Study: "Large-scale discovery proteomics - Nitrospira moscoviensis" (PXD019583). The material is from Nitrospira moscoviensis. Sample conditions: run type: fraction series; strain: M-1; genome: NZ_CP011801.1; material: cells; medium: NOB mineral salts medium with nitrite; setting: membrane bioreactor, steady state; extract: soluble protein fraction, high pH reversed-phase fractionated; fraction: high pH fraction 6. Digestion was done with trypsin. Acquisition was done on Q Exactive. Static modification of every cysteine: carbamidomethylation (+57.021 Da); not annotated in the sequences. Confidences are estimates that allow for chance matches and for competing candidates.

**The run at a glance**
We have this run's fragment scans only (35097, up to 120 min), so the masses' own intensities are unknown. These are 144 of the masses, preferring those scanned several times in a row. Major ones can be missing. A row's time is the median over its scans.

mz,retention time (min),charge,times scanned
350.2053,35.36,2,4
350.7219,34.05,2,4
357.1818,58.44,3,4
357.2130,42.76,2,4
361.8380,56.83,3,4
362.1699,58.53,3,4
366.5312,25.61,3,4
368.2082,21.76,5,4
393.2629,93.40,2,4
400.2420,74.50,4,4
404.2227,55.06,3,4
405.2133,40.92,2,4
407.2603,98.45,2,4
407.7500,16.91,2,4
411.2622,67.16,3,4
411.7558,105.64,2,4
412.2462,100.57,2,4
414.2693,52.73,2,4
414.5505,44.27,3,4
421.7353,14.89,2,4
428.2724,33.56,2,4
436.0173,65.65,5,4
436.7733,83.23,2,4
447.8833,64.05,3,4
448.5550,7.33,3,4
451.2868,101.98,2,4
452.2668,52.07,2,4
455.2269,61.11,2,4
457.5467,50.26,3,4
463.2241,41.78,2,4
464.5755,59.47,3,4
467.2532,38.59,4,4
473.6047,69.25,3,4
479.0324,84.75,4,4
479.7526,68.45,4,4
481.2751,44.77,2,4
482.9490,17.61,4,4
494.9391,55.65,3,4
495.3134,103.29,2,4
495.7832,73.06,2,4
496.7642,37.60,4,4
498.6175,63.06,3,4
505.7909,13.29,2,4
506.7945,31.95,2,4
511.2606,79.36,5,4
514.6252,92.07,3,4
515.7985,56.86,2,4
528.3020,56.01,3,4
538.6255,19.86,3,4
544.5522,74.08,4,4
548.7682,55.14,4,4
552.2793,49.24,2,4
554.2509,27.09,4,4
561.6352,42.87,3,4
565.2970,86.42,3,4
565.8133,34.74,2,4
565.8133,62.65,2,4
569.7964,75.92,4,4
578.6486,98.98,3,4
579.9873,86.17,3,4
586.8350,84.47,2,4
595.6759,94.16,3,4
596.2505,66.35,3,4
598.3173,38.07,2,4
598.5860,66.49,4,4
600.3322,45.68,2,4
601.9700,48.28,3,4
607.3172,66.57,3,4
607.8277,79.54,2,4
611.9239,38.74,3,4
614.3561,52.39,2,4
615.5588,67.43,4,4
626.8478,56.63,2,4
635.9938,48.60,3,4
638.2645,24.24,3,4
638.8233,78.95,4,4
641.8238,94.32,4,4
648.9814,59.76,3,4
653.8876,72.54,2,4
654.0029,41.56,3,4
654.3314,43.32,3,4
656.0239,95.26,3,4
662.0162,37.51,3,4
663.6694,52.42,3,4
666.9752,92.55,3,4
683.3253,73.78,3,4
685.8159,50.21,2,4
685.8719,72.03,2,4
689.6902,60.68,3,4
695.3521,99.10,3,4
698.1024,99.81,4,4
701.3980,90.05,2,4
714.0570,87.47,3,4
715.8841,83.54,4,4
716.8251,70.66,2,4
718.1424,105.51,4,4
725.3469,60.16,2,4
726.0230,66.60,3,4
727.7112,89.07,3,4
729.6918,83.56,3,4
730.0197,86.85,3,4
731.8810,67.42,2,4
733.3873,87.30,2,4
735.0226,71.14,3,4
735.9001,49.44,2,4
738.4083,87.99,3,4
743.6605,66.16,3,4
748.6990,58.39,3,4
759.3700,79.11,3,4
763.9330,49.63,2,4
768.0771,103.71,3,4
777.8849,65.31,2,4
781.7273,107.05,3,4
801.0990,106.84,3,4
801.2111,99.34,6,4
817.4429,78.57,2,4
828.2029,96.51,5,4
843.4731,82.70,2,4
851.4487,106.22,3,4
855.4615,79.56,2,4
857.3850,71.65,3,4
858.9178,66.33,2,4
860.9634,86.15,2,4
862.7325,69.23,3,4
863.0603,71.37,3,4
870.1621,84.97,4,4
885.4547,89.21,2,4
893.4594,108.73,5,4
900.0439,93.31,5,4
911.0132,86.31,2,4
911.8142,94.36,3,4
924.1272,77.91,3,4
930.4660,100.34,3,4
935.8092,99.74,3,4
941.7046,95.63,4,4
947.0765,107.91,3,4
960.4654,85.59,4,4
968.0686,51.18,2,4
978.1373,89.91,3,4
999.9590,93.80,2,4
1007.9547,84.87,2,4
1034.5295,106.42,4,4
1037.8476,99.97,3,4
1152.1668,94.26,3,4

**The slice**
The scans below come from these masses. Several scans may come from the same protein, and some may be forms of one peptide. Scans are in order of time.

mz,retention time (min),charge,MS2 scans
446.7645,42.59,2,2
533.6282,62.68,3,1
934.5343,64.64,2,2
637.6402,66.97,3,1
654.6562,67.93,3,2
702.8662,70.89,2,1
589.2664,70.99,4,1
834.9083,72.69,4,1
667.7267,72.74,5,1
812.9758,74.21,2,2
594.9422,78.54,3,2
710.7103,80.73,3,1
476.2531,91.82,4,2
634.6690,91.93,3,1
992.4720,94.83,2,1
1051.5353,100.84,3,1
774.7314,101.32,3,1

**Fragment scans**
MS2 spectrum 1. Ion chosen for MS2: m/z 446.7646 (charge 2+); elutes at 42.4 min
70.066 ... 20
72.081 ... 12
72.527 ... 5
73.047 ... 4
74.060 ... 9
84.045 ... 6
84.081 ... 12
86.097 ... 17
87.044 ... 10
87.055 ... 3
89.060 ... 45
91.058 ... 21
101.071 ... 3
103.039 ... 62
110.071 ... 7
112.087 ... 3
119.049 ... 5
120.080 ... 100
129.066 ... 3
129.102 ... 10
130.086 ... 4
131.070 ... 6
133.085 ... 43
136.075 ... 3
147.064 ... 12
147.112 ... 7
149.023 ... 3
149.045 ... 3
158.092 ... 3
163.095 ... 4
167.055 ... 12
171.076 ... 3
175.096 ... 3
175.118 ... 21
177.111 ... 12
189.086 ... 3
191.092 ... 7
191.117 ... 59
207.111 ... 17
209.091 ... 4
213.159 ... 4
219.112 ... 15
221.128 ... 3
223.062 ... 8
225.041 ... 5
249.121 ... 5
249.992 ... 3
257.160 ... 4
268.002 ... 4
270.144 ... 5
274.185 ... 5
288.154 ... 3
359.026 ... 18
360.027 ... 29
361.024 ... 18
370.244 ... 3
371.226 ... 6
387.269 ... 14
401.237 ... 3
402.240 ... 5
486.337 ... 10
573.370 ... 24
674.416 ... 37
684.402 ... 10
Putative peptide: AFTSVLVR
ID confidence: 99%
From: 2,3-bisphosphoglycerate-dependent phosphoglycerate mutase (gpmA, A0A0K2G771)
Fragment annotation: 72.081 immonium V; 74.060 immonium T; 86.097 immonium L/I; 112.087 immonium R-NH3; 120.080 immonium F; 158.092 y1-NH3; 175.118 y1; 191.117 a2; 219.112 b2; 257.160 y2-NH3; 270.144 internal-TSV-H2O; 274.185 y2; 288.154 internal-TSV; 370.244 y3-NH3; 387.269 y3; 401.237 internal-TSVL; 402.240 y7-H2O++; 486.337 y4; 573.370 y5; 674.416 y6

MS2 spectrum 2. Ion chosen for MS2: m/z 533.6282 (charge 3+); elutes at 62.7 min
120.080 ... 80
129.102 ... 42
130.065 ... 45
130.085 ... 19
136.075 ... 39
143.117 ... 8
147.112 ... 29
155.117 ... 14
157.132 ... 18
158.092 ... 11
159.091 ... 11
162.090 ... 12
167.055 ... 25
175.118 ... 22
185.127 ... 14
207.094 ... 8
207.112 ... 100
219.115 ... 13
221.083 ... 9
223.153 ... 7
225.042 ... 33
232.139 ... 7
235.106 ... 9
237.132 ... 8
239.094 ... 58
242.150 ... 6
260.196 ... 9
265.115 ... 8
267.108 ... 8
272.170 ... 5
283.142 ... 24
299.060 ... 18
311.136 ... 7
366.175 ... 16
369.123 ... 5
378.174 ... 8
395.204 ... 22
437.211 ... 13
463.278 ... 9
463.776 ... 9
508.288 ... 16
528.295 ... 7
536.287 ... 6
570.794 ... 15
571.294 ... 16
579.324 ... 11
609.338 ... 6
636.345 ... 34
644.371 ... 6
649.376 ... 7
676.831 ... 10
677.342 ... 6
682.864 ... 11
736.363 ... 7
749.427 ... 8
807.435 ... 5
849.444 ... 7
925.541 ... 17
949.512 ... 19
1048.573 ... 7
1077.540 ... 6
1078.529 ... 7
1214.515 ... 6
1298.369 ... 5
Putative peptide: IAVEHVAELGALYGR selected as M+1
ID confidence: 99%
From: Ribulose bisphosphate carboxylase-like protein (RuBisCO type IV-like protein) (rlp, A0A0K2G8H0)
Fragment annotation: 136.075 immonium Y; 157.132 a2; 158.092 y1-NH3; 175.118 y1; 185.127 b2; 232.139 y2; 242.150 internal-LGA; 366.175 internal-VEH; 378.174 y3-NH3; 395.204 y3; 437.211 internal-AVEH; 508.288 y4; 579.324 y5; 636.345 y6; 649.376 b6; 749.427 y7; 849.444 b8; 949.512 y9; 1048.573 y10

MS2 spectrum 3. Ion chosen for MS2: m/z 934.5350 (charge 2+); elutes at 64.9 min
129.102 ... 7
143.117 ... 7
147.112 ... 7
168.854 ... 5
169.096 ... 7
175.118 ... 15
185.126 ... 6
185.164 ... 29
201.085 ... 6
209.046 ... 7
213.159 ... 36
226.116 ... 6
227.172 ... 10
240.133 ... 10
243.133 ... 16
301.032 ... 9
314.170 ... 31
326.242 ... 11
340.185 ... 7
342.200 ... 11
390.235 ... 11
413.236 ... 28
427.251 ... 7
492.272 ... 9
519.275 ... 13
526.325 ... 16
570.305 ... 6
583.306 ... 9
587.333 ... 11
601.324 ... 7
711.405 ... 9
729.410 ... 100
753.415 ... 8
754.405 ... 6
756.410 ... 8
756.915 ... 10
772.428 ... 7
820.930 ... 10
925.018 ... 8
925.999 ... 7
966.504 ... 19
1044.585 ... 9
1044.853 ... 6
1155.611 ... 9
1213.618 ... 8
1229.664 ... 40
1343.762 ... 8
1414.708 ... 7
Putative peptide: IVLEAIGQTTIPIEKDK
ID confidence: 99%
From: 2,3-bisphosphoglycerate-dependent phosphoglycerate mutase (gpmA, A0A0K2G771)
Fragment annotation: 129.102 y1-H2O; 147.112 y1; 185.126 internal-AI; 185.164 a2; 201.085 internal-EA; 213.159 b2; 243.133 internal-LE; 314.170 internal-LEA; 326.242 b3; 340.185 internal-PIE; 342.200 internal-VLE; 390.235 y3; 413.236 internal-VLEA; 427.251 internal-LEAI; 519.275 y4; 526.325 b5; 583.306 internal-PIEKD; 711.405 y6-H2O; 729.410 y6; 1044.585 y9; 1155.611 y10-NH3; 1229.664 y11

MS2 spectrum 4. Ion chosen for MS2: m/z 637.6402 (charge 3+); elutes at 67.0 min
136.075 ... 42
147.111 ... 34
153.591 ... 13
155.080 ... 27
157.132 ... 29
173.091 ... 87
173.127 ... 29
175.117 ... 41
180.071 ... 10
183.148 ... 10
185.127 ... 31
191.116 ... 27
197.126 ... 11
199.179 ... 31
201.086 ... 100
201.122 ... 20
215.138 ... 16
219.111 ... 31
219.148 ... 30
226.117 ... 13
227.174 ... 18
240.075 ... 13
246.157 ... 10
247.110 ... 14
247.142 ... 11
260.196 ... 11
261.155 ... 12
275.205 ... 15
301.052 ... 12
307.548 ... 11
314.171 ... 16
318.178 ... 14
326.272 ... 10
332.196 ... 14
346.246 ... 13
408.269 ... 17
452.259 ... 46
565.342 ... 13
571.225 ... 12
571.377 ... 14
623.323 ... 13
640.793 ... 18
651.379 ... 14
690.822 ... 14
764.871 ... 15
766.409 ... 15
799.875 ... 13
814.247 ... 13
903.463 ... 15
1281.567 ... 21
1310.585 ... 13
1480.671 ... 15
Putative peptide: AEIAFVMDMHDFSAAKK
ID confidence: 99%
From: MPN domain-containing protein (NITMOv2_2403, A0A0K2GCZ1)
Fragment annotation: 147.111 y1; 173.091 a2; 201.086 b2; 275.205 y2; 314.171 b3; 318.178 internal-AFV; 332.196 internal-IAF; 346.246 y3; 640.793 y11++; 651.379 y6; 766.409 y7; 903.463 y8

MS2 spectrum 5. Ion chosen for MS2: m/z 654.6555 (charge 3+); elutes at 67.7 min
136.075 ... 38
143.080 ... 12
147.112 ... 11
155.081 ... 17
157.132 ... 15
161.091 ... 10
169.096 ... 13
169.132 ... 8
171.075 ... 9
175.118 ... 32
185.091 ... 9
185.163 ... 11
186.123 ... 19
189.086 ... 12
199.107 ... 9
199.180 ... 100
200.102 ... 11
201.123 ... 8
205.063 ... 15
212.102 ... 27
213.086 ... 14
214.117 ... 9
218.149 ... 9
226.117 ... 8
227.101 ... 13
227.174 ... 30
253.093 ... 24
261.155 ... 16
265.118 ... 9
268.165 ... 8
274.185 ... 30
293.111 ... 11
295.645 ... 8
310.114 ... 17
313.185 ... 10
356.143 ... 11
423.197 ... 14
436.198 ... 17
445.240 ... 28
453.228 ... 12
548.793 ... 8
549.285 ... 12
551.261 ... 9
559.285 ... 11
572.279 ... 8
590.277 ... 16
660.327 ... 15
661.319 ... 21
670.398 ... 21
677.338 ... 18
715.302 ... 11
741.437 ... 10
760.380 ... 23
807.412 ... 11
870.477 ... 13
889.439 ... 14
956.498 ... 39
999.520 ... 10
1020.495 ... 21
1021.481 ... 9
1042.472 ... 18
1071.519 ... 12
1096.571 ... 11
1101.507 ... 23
Putative peptide: LIEFDHTDAIFTNPSNK
ID confidence: 99%
From: Phosphate ABC transporter, ATP-binding protein (pstB, A0A0K2GJH2)
Fragment annotation: 147.112 y1; 199.180 a2; 214.117 y4-H2O++; 227.174 b2; 261.155 y2; 445.240 y4; 559.285 y5; 660.327 y6; 807.412 y7; 1042.472 b9

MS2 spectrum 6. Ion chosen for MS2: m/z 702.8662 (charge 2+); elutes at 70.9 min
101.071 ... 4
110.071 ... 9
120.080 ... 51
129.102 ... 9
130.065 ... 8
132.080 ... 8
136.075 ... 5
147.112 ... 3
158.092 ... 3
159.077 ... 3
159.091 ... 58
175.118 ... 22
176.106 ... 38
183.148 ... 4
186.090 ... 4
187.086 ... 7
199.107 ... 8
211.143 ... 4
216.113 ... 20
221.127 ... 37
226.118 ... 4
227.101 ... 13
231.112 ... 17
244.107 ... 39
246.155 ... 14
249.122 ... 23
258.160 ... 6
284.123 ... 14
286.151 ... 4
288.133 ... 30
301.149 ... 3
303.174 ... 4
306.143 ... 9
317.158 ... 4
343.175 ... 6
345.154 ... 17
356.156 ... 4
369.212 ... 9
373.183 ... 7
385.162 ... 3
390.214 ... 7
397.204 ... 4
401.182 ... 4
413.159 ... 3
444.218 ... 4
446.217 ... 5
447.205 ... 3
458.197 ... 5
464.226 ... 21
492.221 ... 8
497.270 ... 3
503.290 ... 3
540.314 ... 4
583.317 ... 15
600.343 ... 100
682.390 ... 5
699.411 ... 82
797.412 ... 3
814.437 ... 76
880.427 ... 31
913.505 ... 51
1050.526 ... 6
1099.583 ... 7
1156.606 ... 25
Putative peptide: FTGWVDVPLSQR
ID confidence: 99%
From: 2,3-bisphosphoglycerate-dependent phosphoglycerate mutase (gpmA, A0A0K2G771)
Fragment annotation: 101.071 immonium Q; 120.080 immonium F; 158.092 y1-NH3; 159.077 internal-TG; 159.091 immonium W; 175.118 y1; 183.148 internal-PL-CO; 211.143 internal-PL; 216.113 internal-GW-CO; 221.127 a2; 231.112 b2-H2O; 244.107 internal-GW; 249.122 b2; 286.151 y2-NH3; 288.133 b3-H2O; 303.174 y2; 306.143 b3; 343.175 internal-GWV; 345.154 internal-TGW; 373.183 y3-NH3; 401.182 internal-WVD; 458.197 internal-GWVD; 464.226 a4; 492.221 b4; 503.290 y4; 583.317 y5-NH3; 600.343 y5; 682.390 y6-NH3; 699.411 y6; 797.412 y7-NH3; 814.437 y7; 913.505 y8; 1099.583 y9; 1156.606 y10

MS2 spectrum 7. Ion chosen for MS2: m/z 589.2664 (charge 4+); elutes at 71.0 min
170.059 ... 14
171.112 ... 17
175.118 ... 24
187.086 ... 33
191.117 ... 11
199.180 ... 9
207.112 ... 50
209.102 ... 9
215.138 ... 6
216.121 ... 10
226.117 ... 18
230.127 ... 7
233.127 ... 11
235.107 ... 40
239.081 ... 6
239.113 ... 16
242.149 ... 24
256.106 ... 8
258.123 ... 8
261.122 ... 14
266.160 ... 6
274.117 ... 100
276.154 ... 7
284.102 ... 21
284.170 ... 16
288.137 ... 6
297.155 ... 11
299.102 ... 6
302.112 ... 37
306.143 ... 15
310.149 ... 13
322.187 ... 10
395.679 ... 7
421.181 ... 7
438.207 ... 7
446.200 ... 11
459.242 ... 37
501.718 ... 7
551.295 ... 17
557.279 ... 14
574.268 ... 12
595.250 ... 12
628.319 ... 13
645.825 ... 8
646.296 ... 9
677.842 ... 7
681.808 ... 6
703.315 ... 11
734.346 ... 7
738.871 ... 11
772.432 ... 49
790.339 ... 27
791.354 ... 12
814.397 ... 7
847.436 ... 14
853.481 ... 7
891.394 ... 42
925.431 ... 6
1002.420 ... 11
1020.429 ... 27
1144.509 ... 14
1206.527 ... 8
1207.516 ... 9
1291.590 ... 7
Putative peptide: DWLQTHAPQAWETSEDHFR
ID confidence: 99%
From: Uncharacterized protein (NITMOv2_2395, A0A0K2GCX7)
Fragment annotation: 175.118 y1; 209.102 internal-HA; 226.117 internal-PQ; 230.127 y3++; 235.107 y5+++; 239.113 internal-TH; 242.149 internal-LQ; 258.123 internal-AW; 274.117 a2; 284.102 b2-H2O; 297.155 internal-APQ; 302.112 b2; 310.149 internal-THA; 322.187 y2; 395.679 y6++; 438.207 internal-QTHA; 446.200 y7++; 459.242 y3; 501.718 y8-H2O++; 574.268 y4; 595.250 y9-NH3++; 703.315 y5; 790.339 y6; 891.394 y7; 1002.420 y8-H2O; 1020.429 y8; 1206.527 y9

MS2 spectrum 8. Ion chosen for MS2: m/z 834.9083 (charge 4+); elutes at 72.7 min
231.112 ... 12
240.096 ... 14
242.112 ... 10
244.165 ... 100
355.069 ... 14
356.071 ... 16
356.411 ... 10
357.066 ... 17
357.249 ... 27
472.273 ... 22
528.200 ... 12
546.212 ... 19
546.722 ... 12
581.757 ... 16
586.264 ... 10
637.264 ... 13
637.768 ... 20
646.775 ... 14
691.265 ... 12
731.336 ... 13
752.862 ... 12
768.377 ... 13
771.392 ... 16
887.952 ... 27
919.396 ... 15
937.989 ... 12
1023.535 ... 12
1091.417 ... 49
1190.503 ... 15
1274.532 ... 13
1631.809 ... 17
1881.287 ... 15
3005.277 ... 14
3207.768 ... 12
Putative peptide: MAMGHYLDGDVTAVVGTHTHVQTADEQILPK selected as M+2
ID confidence: 90%
From: Metallophosphoesterase (NITMOv2_4169, A0A0K2GI66)
Fragment annotation: 244.165 y2; 357.249 y3; 528.200 b5; 546.212 b10++; 637.264 b12-H2O++; 637.768 b12-H2O++ 13C; 691.265 b6; 731.336 b14++; 887.952 y16++; 919.396 b8; 1091.417 b10; 1190.503 b11

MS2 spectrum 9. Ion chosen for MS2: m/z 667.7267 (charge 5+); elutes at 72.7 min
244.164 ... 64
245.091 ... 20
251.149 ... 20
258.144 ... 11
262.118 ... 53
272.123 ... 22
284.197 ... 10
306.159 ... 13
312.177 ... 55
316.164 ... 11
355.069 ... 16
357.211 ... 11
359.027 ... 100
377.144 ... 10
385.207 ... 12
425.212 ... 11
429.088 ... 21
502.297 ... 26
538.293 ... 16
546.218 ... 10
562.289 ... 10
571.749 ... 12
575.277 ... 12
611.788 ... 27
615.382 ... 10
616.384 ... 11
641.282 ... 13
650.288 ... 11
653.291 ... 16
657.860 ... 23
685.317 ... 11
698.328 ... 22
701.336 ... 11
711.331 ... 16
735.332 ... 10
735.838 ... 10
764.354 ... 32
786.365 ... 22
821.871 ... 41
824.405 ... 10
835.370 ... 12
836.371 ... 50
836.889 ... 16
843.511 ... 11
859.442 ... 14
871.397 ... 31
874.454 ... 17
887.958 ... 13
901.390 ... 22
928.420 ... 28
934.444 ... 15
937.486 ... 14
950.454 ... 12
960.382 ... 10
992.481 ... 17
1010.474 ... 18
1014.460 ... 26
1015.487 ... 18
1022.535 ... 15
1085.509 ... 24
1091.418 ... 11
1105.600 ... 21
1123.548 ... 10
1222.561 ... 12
Putative peptide: MAMGHYLDGDVTAVVGTHTHVQTADEQILPK
ID confidence: 60%
Alternatives: anything else (prob. 40%)
From: Metallophosphoesterase (NITMOv2_4169, A0A0K2GI66), if the peptide is right
Fragment annotation: 244.164 y2; 546.218 b10++; 859.442 y15++; 887.958 y16++; 928.420 b18++; 937.486 y17++; 1022.535 y19++; 1091.418 b10

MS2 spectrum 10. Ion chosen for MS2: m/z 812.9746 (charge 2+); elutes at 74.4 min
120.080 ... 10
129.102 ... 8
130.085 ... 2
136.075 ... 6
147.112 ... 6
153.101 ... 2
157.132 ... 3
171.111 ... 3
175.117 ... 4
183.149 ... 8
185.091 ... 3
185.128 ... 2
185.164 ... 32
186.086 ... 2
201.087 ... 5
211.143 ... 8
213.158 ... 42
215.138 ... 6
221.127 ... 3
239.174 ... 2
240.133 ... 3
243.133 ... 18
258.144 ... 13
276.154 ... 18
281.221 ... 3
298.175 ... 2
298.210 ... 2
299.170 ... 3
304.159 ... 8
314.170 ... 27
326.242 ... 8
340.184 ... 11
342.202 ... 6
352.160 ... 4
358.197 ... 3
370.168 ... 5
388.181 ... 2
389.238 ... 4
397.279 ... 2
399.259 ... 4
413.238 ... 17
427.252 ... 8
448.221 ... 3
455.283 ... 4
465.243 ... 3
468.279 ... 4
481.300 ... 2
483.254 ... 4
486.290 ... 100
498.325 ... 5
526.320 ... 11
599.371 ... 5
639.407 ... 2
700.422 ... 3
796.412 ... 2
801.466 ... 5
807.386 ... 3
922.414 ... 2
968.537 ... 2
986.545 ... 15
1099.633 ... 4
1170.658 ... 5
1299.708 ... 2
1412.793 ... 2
Compared with scan 3, this peptide measures about 243.12 Da lighter. Recurring here: that scan's b2, b3, b5 and y1. Shifted by that mass: scan 3's y4 to 276.154 (y2 here), y6 to 486.290 (y4 here), y9 to 801.466 (y7 here), y11 to 986.545 (y9 here).
Putative peptide: IVLEAIGQTTIPIEK
ID confidence: 99%
From: 2,3-bisphosphoglycerate-dependent phosphoglycerate mutase (gpmA, A0A0K2G771)
Fragment annotation: 129.102 y1-H2O; 130.085 y1-NH3; 147.112 y1; 157.132 internal-AI-CO; 171.111 internal-IG; 183.149 internal-IP-CO; 185.128 internal-AI; 185.164 a2; 186.086 internal-GQ; 201.087 internal-EA; 211.143 internal-IP; 213.158 b2; 215.138 internal-TI; 243.133 internal-LE; 258.144 y2-H2O; 276.154 y2; 299.170 internal-IGQ; 314.170 internal-LEA; 326.242 b3; 340.184 internal-PIE; 342.202 internal-VLE; 388.181 internal-GQTT; 389.238 y3; 413.238 internal-VLEA; 427.252 internal-LEAI; 455.283 b4; 468.279 y4-H2O; 486.290 y4; 498.325 a5; 526.320 b5; 599.371 y5; 639.407 b6; 700.422 y6; 801.466 y7; 968.537 y9-H2O; 986.545 y9; 1099.633 y10; 1170.658 y11; 1299.708 y12; 1412.793 y13

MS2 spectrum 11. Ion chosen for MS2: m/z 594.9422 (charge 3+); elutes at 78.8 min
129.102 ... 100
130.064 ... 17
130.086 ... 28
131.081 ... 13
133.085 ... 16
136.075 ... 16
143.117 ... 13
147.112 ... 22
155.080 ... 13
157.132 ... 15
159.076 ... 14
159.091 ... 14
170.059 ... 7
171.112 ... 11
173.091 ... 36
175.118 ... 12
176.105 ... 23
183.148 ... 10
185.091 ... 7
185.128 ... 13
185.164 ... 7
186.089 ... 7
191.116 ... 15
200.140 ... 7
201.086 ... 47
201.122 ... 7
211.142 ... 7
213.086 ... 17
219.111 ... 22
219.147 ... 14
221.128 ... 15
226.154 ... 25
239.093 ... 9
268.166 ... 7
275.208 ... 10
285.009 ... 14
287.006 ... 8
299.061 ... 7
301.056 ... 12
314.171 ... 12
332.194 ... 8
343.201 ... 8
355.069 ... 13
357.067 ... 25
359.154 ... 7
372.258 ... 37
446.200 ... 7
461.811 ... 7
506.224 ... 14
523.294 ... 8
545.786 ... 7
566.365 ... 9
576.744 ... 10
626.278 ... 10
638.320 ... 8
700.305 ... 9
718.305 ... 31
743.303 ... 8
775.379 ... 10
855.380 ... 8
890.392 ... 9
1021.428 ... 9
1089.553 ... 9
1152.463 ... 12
Relative to scan 4, the neutral mass is about 128.09 Da lighter. Recurring here: scan 4's b2, b3 and y1. Shifted by that mass, divided by the ion's charge: that scan's y6 to 523.294 (y5 here), y7 to 638.320 (y6 here), y8 to 775.379 (y7 here), y11++ to 576.744 (y10++ here).
Putative peptide: AEIAFVMDMHDFSAAK
ID confidence: 99%
From: MPN domain-containing protein (NITMOv2_2403, A0A0K2GCZ1)
Fragment annotation: 129.102 y1-H2O; 130.086 y1-NH3; 147.112 y1; 173.091 a2; 200.140 y2-H2O; 201.086 b2; 201.122 y2-NH3; 314.171 b3; 332.194 internal-IAF; 523.294 y5; 576.744 y10++; 626.278 y11++; 638.320 y6; 775.379 y7; 1021.428 y9; 1152.463 y10

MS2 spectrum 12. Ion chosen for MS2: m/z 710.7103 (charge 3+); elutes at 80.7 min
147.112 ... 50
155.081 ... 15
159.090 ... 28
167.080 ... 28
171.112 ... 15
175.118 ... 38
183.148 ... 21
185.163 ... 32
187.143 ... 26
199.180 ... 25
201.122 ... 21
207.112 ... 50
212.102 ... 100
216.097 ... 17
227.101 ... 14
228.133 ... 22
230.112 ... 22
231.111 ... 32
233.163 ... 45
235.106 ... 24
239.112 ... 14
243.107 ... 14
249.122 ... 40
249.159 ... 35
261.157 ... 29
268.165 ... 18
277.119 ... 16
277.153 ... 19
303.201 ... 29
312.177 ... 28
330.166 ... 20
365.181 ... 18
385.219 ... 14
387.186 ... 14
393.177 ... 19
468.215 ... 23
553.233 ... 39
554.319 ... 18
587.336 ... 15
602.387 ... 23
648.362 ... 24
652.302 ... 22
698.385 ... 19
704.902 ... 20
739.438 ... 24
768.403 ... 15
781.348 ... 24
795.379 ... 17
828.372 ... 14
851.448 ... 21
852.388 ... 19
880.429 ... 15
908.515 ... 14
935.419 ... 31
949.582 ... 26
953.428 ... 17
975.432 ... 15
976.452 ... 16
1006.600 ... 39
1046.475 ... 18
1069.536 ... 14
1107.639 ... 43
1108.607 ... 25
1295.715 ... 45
Putative peptide: GTAYITDIGMTGPLHSVIGVK
ID confidence: 99%
From: Metallophosphoesterase (NITMOv2_4169, A0A0K2GI66)
Fragment annotation: 147.112 y1; 212.102 b3-H2O; 230.112 b3; 268.165 internal-GPL; 303.201 y3; 330.166 internal-ITD; 365.181 a4; 387.186 internal-TDIG; 393.177 b4; 554.319 y11++; 602.387 y6; 648.362 y13++; 704.902 y14++; 739.438 y7; 949.582 y9; 1006.600 y10; 1107.639 y11; 1295.715 y13

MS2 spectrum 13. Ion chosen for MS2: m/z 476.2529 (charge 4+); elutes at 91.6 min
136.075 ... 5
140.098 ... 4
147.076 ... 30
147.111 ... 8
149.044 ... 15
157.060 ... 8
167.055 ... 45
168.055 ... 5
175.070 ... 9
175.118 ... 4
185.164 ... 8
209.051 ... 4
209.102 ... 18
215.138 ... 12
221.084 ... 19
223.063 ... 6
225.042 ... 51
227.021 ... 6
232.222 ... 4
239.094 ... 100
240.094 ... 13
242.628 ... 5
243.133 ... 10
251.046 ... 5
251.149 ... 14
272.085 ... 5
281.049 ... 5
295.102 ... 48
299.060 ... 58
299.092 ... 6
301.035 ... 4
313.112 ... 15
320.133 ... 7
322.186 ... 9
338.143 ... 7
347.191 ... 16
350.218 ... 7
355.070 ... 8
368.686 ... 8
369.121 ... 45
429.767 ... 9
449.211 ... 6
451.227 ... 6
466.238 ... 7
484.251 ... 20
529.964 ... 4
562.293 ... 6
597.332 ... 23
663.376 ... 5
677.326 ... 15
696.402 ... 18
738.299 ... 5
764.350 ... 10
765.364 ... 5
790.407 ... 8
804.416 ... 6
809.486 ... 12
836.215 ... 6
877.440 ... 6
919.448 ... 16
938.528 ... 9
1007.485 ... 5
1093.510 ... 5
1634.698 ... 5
Putative peptide: SSDYRELLELVLHAEK
ID confidence: 99%
From: Uncharacterized protein (NITMOv2_4866, A0A0K2GK52)
Fragment annotation: 136.075 immonium Y; 147.076 a2; 147.111 y1; 157.060 b2-H2O; 175.070 b2; 242.628 y4++; 272.085 b3-H2O; 320.133 internal-HAE-H2O; 322.186 internal-LHA; 338.143 internal-HAE; 347.191 y3; 350.218 internal-VLH; 449.211 internal-YRE; 451.227 internal-LHAE; 466.238 y4-H2O; 484.251 y4; 562.293 internal-YREL; 597.332 y5; 696.402 y6; 738.299 b6; 809.486 y7; 938.528 y8; 1093.510 b9

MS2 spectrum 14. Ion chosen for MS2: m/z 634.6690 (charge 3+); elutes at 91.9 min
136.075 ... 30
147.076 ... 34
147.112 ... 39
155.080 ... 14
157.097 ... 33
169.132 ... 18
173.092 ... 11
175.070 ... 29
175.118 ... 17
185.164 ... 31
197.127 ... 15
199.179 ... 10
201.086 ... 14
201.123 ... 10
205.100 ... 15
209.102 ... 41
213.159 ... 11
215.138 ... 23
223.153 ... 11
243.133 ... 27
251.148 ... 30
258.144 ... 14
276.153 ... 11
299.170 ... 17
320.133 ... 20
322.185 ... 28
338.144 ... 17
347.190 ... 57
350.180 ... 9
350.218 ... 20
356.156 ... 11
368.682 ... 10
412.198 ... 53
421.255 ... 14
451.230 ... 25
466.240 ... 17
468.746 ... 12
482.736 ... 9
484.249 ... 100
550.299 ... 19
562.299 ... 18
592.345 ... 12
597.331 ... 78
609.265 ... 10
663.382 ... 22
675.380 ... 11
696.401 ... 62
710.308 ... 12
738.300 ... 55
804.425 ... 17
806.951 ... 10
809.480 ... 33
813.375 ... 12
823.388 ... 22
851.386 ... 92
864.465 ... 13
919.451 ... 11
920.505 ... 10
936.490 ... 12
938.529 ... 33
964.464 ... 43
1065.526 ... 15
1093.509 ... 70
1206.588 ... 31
Same neutral mass as scan 13, at another charge and at about the same time. The peaks in common include scan 13's b9, y1, y3, y4, y5, y6, y7 and y8.
Putative peptide: SSDYRELLELVLHAEK
ID confidence: 99%
From: Uncharacterized protein (NITMOv2_4866, A0A0K2GK52)
Fragment annotation: 136.075 immonium Y; 147.076 a2; 147.112 y1; 173.092 internal-AE-CO; 175.070 b2; 185.164 internal-LV-CO; 201.086 internal-AE; 209.102 internal-HA; 213.159 internal-LV; 215.138 internal-EL-CO; 223.153 internal-LH-CO; 243.133 internal-EL; 251.148 internal-LH; 258.144 y2-H2O; 276.153 y2; 299.170 y5++; 320.133 internal-HAE-H2O; 322.185 internal-LHA; 338.144 internal-HAE; 347.190 y3; 350.218 internal-VLH; 421.255 internal-VLHA; 451.230 internal-LHAE; 466.240 y4-H2O; 482.736 b8++; 484.249 y4; 562.299 internal-YREL; 597.331 y5; 609.265 b5; 696.401 y6; 710.308 a6; 738.300 b6; 806.951 y13++; 809.480 y7; 823.388 a7; 851.386 b7; 864.465 y14++; 920.505 y8-H2O; 938.529 y8; 964.464 b8; 1093.509 b9; 1206.588 b10

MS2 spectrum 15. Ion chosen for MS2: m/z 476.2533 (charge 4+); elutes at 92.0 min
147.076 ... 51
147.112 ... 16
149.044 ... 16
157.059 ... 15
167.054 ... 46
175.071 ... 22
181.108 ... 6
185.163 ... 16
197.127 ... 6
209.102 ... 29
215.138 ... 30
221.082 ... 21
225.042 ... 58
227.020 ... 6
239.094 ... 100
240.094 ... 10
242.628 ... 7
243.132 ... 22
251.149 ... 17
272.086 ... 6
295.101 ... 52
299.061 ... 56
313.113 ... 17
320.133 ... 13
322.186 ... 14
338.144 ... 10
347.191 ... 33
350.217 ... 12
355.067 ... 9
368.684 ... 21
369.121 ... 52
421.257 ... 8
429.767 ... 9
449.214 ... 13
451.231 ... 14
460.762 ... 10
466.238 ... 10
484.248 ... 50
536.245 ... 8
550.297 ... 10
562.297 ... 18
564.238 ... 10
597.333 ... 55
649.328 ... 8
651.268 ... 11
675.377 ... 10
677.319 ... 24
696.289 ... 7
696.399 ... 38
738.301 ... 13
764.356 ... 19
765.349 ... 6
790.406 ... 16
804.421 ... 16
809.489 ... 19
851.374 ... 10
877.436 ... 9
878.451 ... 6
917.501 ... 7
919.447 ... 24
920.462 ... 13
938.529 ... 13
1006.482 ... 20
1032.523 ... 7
The same neutral mass as scan 14, in a different charge state and at about the same time. Shared peaks include scan 14's b7, y1, y3, y4, y5, y6, y7 and y8.
Putative peptide: SSDYRELLELVLHAEK
ID confidence: 99%
From: Uncharacterized protein (NITMOv2_4866, A0A0K2GK52)
Fragment annotation: 147.076 a2; 147.112 y1; 157.059 b2-H2O; 175.071 b2; 242.628 y4++; 272.086 b3-H2O; 320.133 internal-HAE-H2O; 322.186 internal-LHA; 338.144 internal-HAE; 347.191 y3; 350.217 internal-VLH; 449.214 internal-YRE; 451.231 internal-LHAE; 460.762 y8-H2O++; 466.238 y4-H2O; 484.248 y4; 562.297 internal-YREL; 564.238 internal-DYRE; 597.333 y5; 696.399 y6; 738.301 b6; 809.489 y7; 851.374 b7; 878.451 b15++; 938.529 y8

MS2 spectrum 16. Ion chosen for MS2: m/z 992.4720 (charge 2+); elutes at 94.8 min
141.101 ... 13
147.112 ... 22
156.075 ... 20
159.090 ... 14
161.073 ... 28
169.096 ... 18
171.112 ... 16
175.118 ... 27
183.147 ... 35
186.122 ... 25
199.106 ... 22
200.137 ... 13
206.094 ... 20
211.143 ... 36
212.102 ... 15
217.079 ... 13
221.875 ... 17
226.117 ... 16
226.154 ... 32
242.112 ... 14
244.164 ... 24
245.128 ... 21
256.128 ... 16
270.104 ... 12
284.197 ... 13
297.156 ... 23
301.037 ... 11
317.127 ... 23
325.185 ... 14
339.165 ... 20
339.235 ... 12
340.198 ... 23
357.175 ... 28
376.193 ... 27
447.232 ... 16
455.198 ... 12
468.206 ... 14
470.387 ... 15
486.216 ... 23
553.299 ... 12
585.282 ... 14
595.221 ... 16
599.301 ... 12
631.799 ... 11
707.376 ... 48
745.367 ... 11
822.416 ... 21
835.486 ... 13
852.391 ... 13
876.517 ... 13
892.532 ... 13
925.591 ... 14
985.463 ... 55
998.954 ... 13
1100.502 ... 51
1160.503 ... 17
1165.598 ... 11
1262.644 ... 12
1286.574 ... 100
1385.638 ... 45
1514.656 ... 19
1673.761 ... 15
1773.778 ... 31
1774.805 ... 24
Putative peptide: LPTGTEVWDYDFLAGGSR
ID confidence: 99%
From: Lipoprotein SmpA/OmlA domain-containing protein (NITMOv2_4715, A0A0K2GJQ8)
Fragment annotation: 159.090 immonium W; 171.112 internal-PT-CO; 175.118 y1; 183.147 a2; 199.106 internal-PT; 211.143 b2; 245.128 y2-NH3; 256.128 internal-PTG; 284.197 a3; 357.175 internal-PTGT; 376.193 y4; 447.232 y5; 486.216 internal-PTGTE; 585.282 internal-PTGTEV; 599.301 b6; 707.376 y7; 822.416 y8; 985.463 y9; 1100.502 y10; 1286.574 y11; 1385.638 y12; 1773.778 y16

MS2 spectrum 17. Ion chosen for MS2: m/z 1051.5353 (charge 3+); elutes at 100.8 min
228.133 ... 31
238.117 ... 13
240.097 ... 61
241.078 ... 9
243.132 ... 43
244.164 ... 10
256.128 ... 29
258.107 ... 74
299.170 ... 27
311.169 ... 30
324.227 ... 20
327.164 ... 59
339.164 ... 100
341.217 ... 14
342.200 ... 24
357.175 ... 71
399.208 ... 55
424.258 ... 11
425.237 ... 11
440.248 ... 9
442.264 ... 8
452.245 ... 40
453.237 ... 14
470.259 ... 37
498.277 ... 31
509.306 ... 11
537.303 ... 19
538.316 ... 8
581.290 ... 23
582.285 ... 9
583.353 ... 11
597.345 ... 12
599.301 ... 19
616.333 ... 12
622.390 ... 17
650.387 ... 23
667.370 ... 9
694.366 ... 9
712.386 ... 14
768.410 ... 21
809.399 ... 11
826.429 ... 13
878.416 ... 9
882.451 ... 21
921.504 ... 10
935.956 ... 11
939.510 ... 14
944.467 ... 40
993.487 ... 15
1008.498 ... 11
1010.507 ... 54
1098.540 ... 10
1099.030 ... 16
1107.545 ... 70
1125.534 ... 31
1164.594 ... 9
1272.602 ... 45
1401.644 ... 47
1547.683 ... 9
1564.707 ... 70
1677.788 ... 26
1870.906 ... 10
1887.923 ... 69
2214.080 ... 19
Putative peptide: EQVLELNIPTGAPLLYEFDQNGNVVSHR
ID confidence: 99%
From: 2,3-bisphosphoglycerate-dependent phosphoglycerate mutase (gpmA, A0A0K2G771)
Fragment annotation: 228.133 internal-QV; 238.117 internal-PTG-H2O; 240.097 b2-H2O; 241.078 b2-NH3; 243.132 internal-LE; 256.128 internal-PTG; 258.107 b2; 324.227 internal-PLL; 327.164 internal-PTGA; 339.164 b3-H2O; 341.217 internal-QVL; 342.200 internal-VLE; 357.175 b3; 399.208 y3; 442.264 a4; 452.245 b4-H2O; 453.237 b4-NH3; 470.259 b4; 498.277 y4; 537.303 internal-PTGAPL; 581.290 b5-H2O; 597.345 y5; 599.301 b5; 616.333 internal-PLLYE; 712.386 b6; 768.410 y7; 809.399 b7-NH3; 826.429 b7; 882.451 y8; 921.504 b8-H2O; 935.956 y16-NH3++; 939.510 b8; 944.467 y16++; 993.487 y9-NH3; 1008.498 y18++; 1010.507 y9; 1098.540 y20-H2O++; 1099.030 y20-NH3++; 1107.545 y20++; 1125.534 y10; 1272.602 y11; 1401.644 y12; 1547.683 y13-NH3; 1564.707 y13; 1677.788 y14; 1870.906 y16-NH3; 1887.923 y16; 2214.080 y20

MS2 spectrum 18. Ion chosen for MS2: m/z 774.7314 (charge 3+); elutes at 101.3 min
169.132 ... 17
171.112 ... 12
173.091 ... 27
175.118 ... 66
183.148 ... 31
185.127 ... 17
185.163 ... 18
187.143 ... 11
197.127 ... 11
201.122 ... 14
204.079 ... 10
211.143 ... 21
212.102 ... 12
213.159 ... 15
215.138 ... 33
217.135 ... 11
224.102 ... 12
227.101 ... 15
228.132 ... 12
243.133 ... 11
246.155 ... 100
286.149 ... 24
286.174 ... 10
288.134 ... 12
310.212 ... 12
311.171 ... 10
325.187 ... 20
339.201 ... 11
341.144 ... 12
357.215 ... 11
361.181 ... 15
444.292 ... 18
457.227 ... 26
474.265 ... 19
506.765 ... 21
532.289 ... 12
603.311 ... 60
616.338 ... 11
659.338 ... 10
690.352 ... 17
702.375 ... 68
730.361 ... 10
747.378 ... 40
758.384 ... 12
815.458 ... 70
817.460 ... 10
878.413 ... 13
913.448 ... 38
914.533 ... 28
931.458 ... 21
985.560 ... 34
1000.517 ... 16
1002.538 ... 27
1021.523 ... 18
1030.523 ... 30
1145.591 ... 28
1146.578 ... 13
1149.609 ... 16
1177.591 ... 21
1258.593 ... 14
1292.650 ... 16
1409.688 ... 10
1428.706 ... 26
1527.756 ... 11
Putative peptide: RFEVASGPSVFCAVLVELDAR
ID confidence: 99%
From: Metallophosphoesterase (NITMOv2_4169, A0A0K2GI66)
Fragment annotation: 171.112 internal-VA; 175.118 y1; 185.163 internal-VL-CO; 213.159 internal-VL; 215.138 internal-EL-CO; 243.133 internal-EL; 246.155 y2; 361.181 y3; 457.227 b9-H2O++; 474.265 y4; 506.765 b10-H2O++; 532.289 b4; 603.311 y5; 690.352 b6; 702.375 y6; 747.378 b7; 815.458 y7; 913.448 b9-H2O; 914.533 y8; 931.458 b9; 985.560 y9; 1002.538 a10; 1030.523 b10; 1145.591 y10; 1177.591 b11; 1292.650 y11

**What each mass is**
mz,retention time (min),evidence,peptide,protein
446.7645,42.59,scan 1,AFTSVLVR,gpmA
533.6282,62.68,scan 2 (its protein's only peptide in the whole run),IAVEHVAELGALYGR selected as M+1,rlp (rests on one peptide)
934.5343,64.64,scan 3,IVLEAIGQTTIPIEKDK,gpmA
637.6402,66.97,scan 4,AEIAFVMDMHDFSAAKK,MPN domain-containing protein (A0A0K2GCZ1)
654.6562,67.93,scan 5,LIEFDHTDAIFTNPSNK,pstB
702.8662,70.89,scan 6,FTGWVDVPLSQR,gpmA
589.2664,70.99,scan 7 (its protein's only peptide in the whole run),DWLQTHAPQAWETSEDHFR,Uncharacterized protein (A0A0K2GCX7) (rests on one peptide)
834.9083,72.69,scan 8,MAMGHYLDGDVTAVVGTHTHVQTADEQILPK selected as M+2,Metallophosphoesterase (A0A0K2GI66)
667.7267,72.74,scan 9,MAMGHYLDGDVTAVVGTHTHVQTADEQILPK (uncertain),"Metallophosphoesterase (A0A0K2GI66), if the peptide is right"
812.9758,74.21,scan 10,IVLEAIGQTTIPIEK,gpmA
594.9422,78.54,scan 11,AEIAFVMDMHDFSAAK,MPN domain-containing protein (A0A0K2GCZ1)
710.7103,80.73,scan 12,GTAYITDIGMTGPLHSVIGVK,Metallophosphoesterase (A0A0K2GI66)
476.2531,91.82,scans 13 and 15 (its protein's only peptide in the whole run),SSDYRELLELVLHAEK,Uncharacterized protein (A0A0K2GK52) (rests on one peptide)
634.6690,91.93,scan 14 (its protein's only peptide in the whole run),SSDYRELLELVLHAEK,Uncharacterized protein (A0A0K2GK52) (rests on one peptide)
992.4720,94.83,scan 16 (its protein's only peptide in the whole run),LPTGTEVWDYDFLAGGSR,Lipoprotein SmpA/OmlA domain-containing protein (A0A0K2GJQ8) (rests on one peptide)
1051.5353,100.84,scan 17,EQVLELNIPTGAPLLYEFDQNGNVVSHR,gpmA
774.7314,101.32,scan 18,RFEVASGPSVFCAVLVELDAR,Metallophosphoesterase (A0A0K2GI66)

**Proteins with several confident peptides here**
- Scans 1, 3, 6, 10 and 17: 5 peptides of 2,3-bisphosphoglycerate-dependent phosphoglycerate mutase (gpmA, A0A0K2G771). These scans cover residues 20-31, 51-58, 65-81 and 172-199 of its 201 residues.
- Scans 4 and 11: 2 peptides of MPN domain-containing protein (NITMOv2_2403, A0A0K2GCZ1). These scans cover residues 75-91 of its 169 residues.
- Scans 8, 12 and 18: 3 peptides of Metallophosphoesterase (NITMOv2_4169, A0A0K2GI66). These scans cover residues 159-210 and 225-245 of its 259 residues. Scan 9 may belong here too.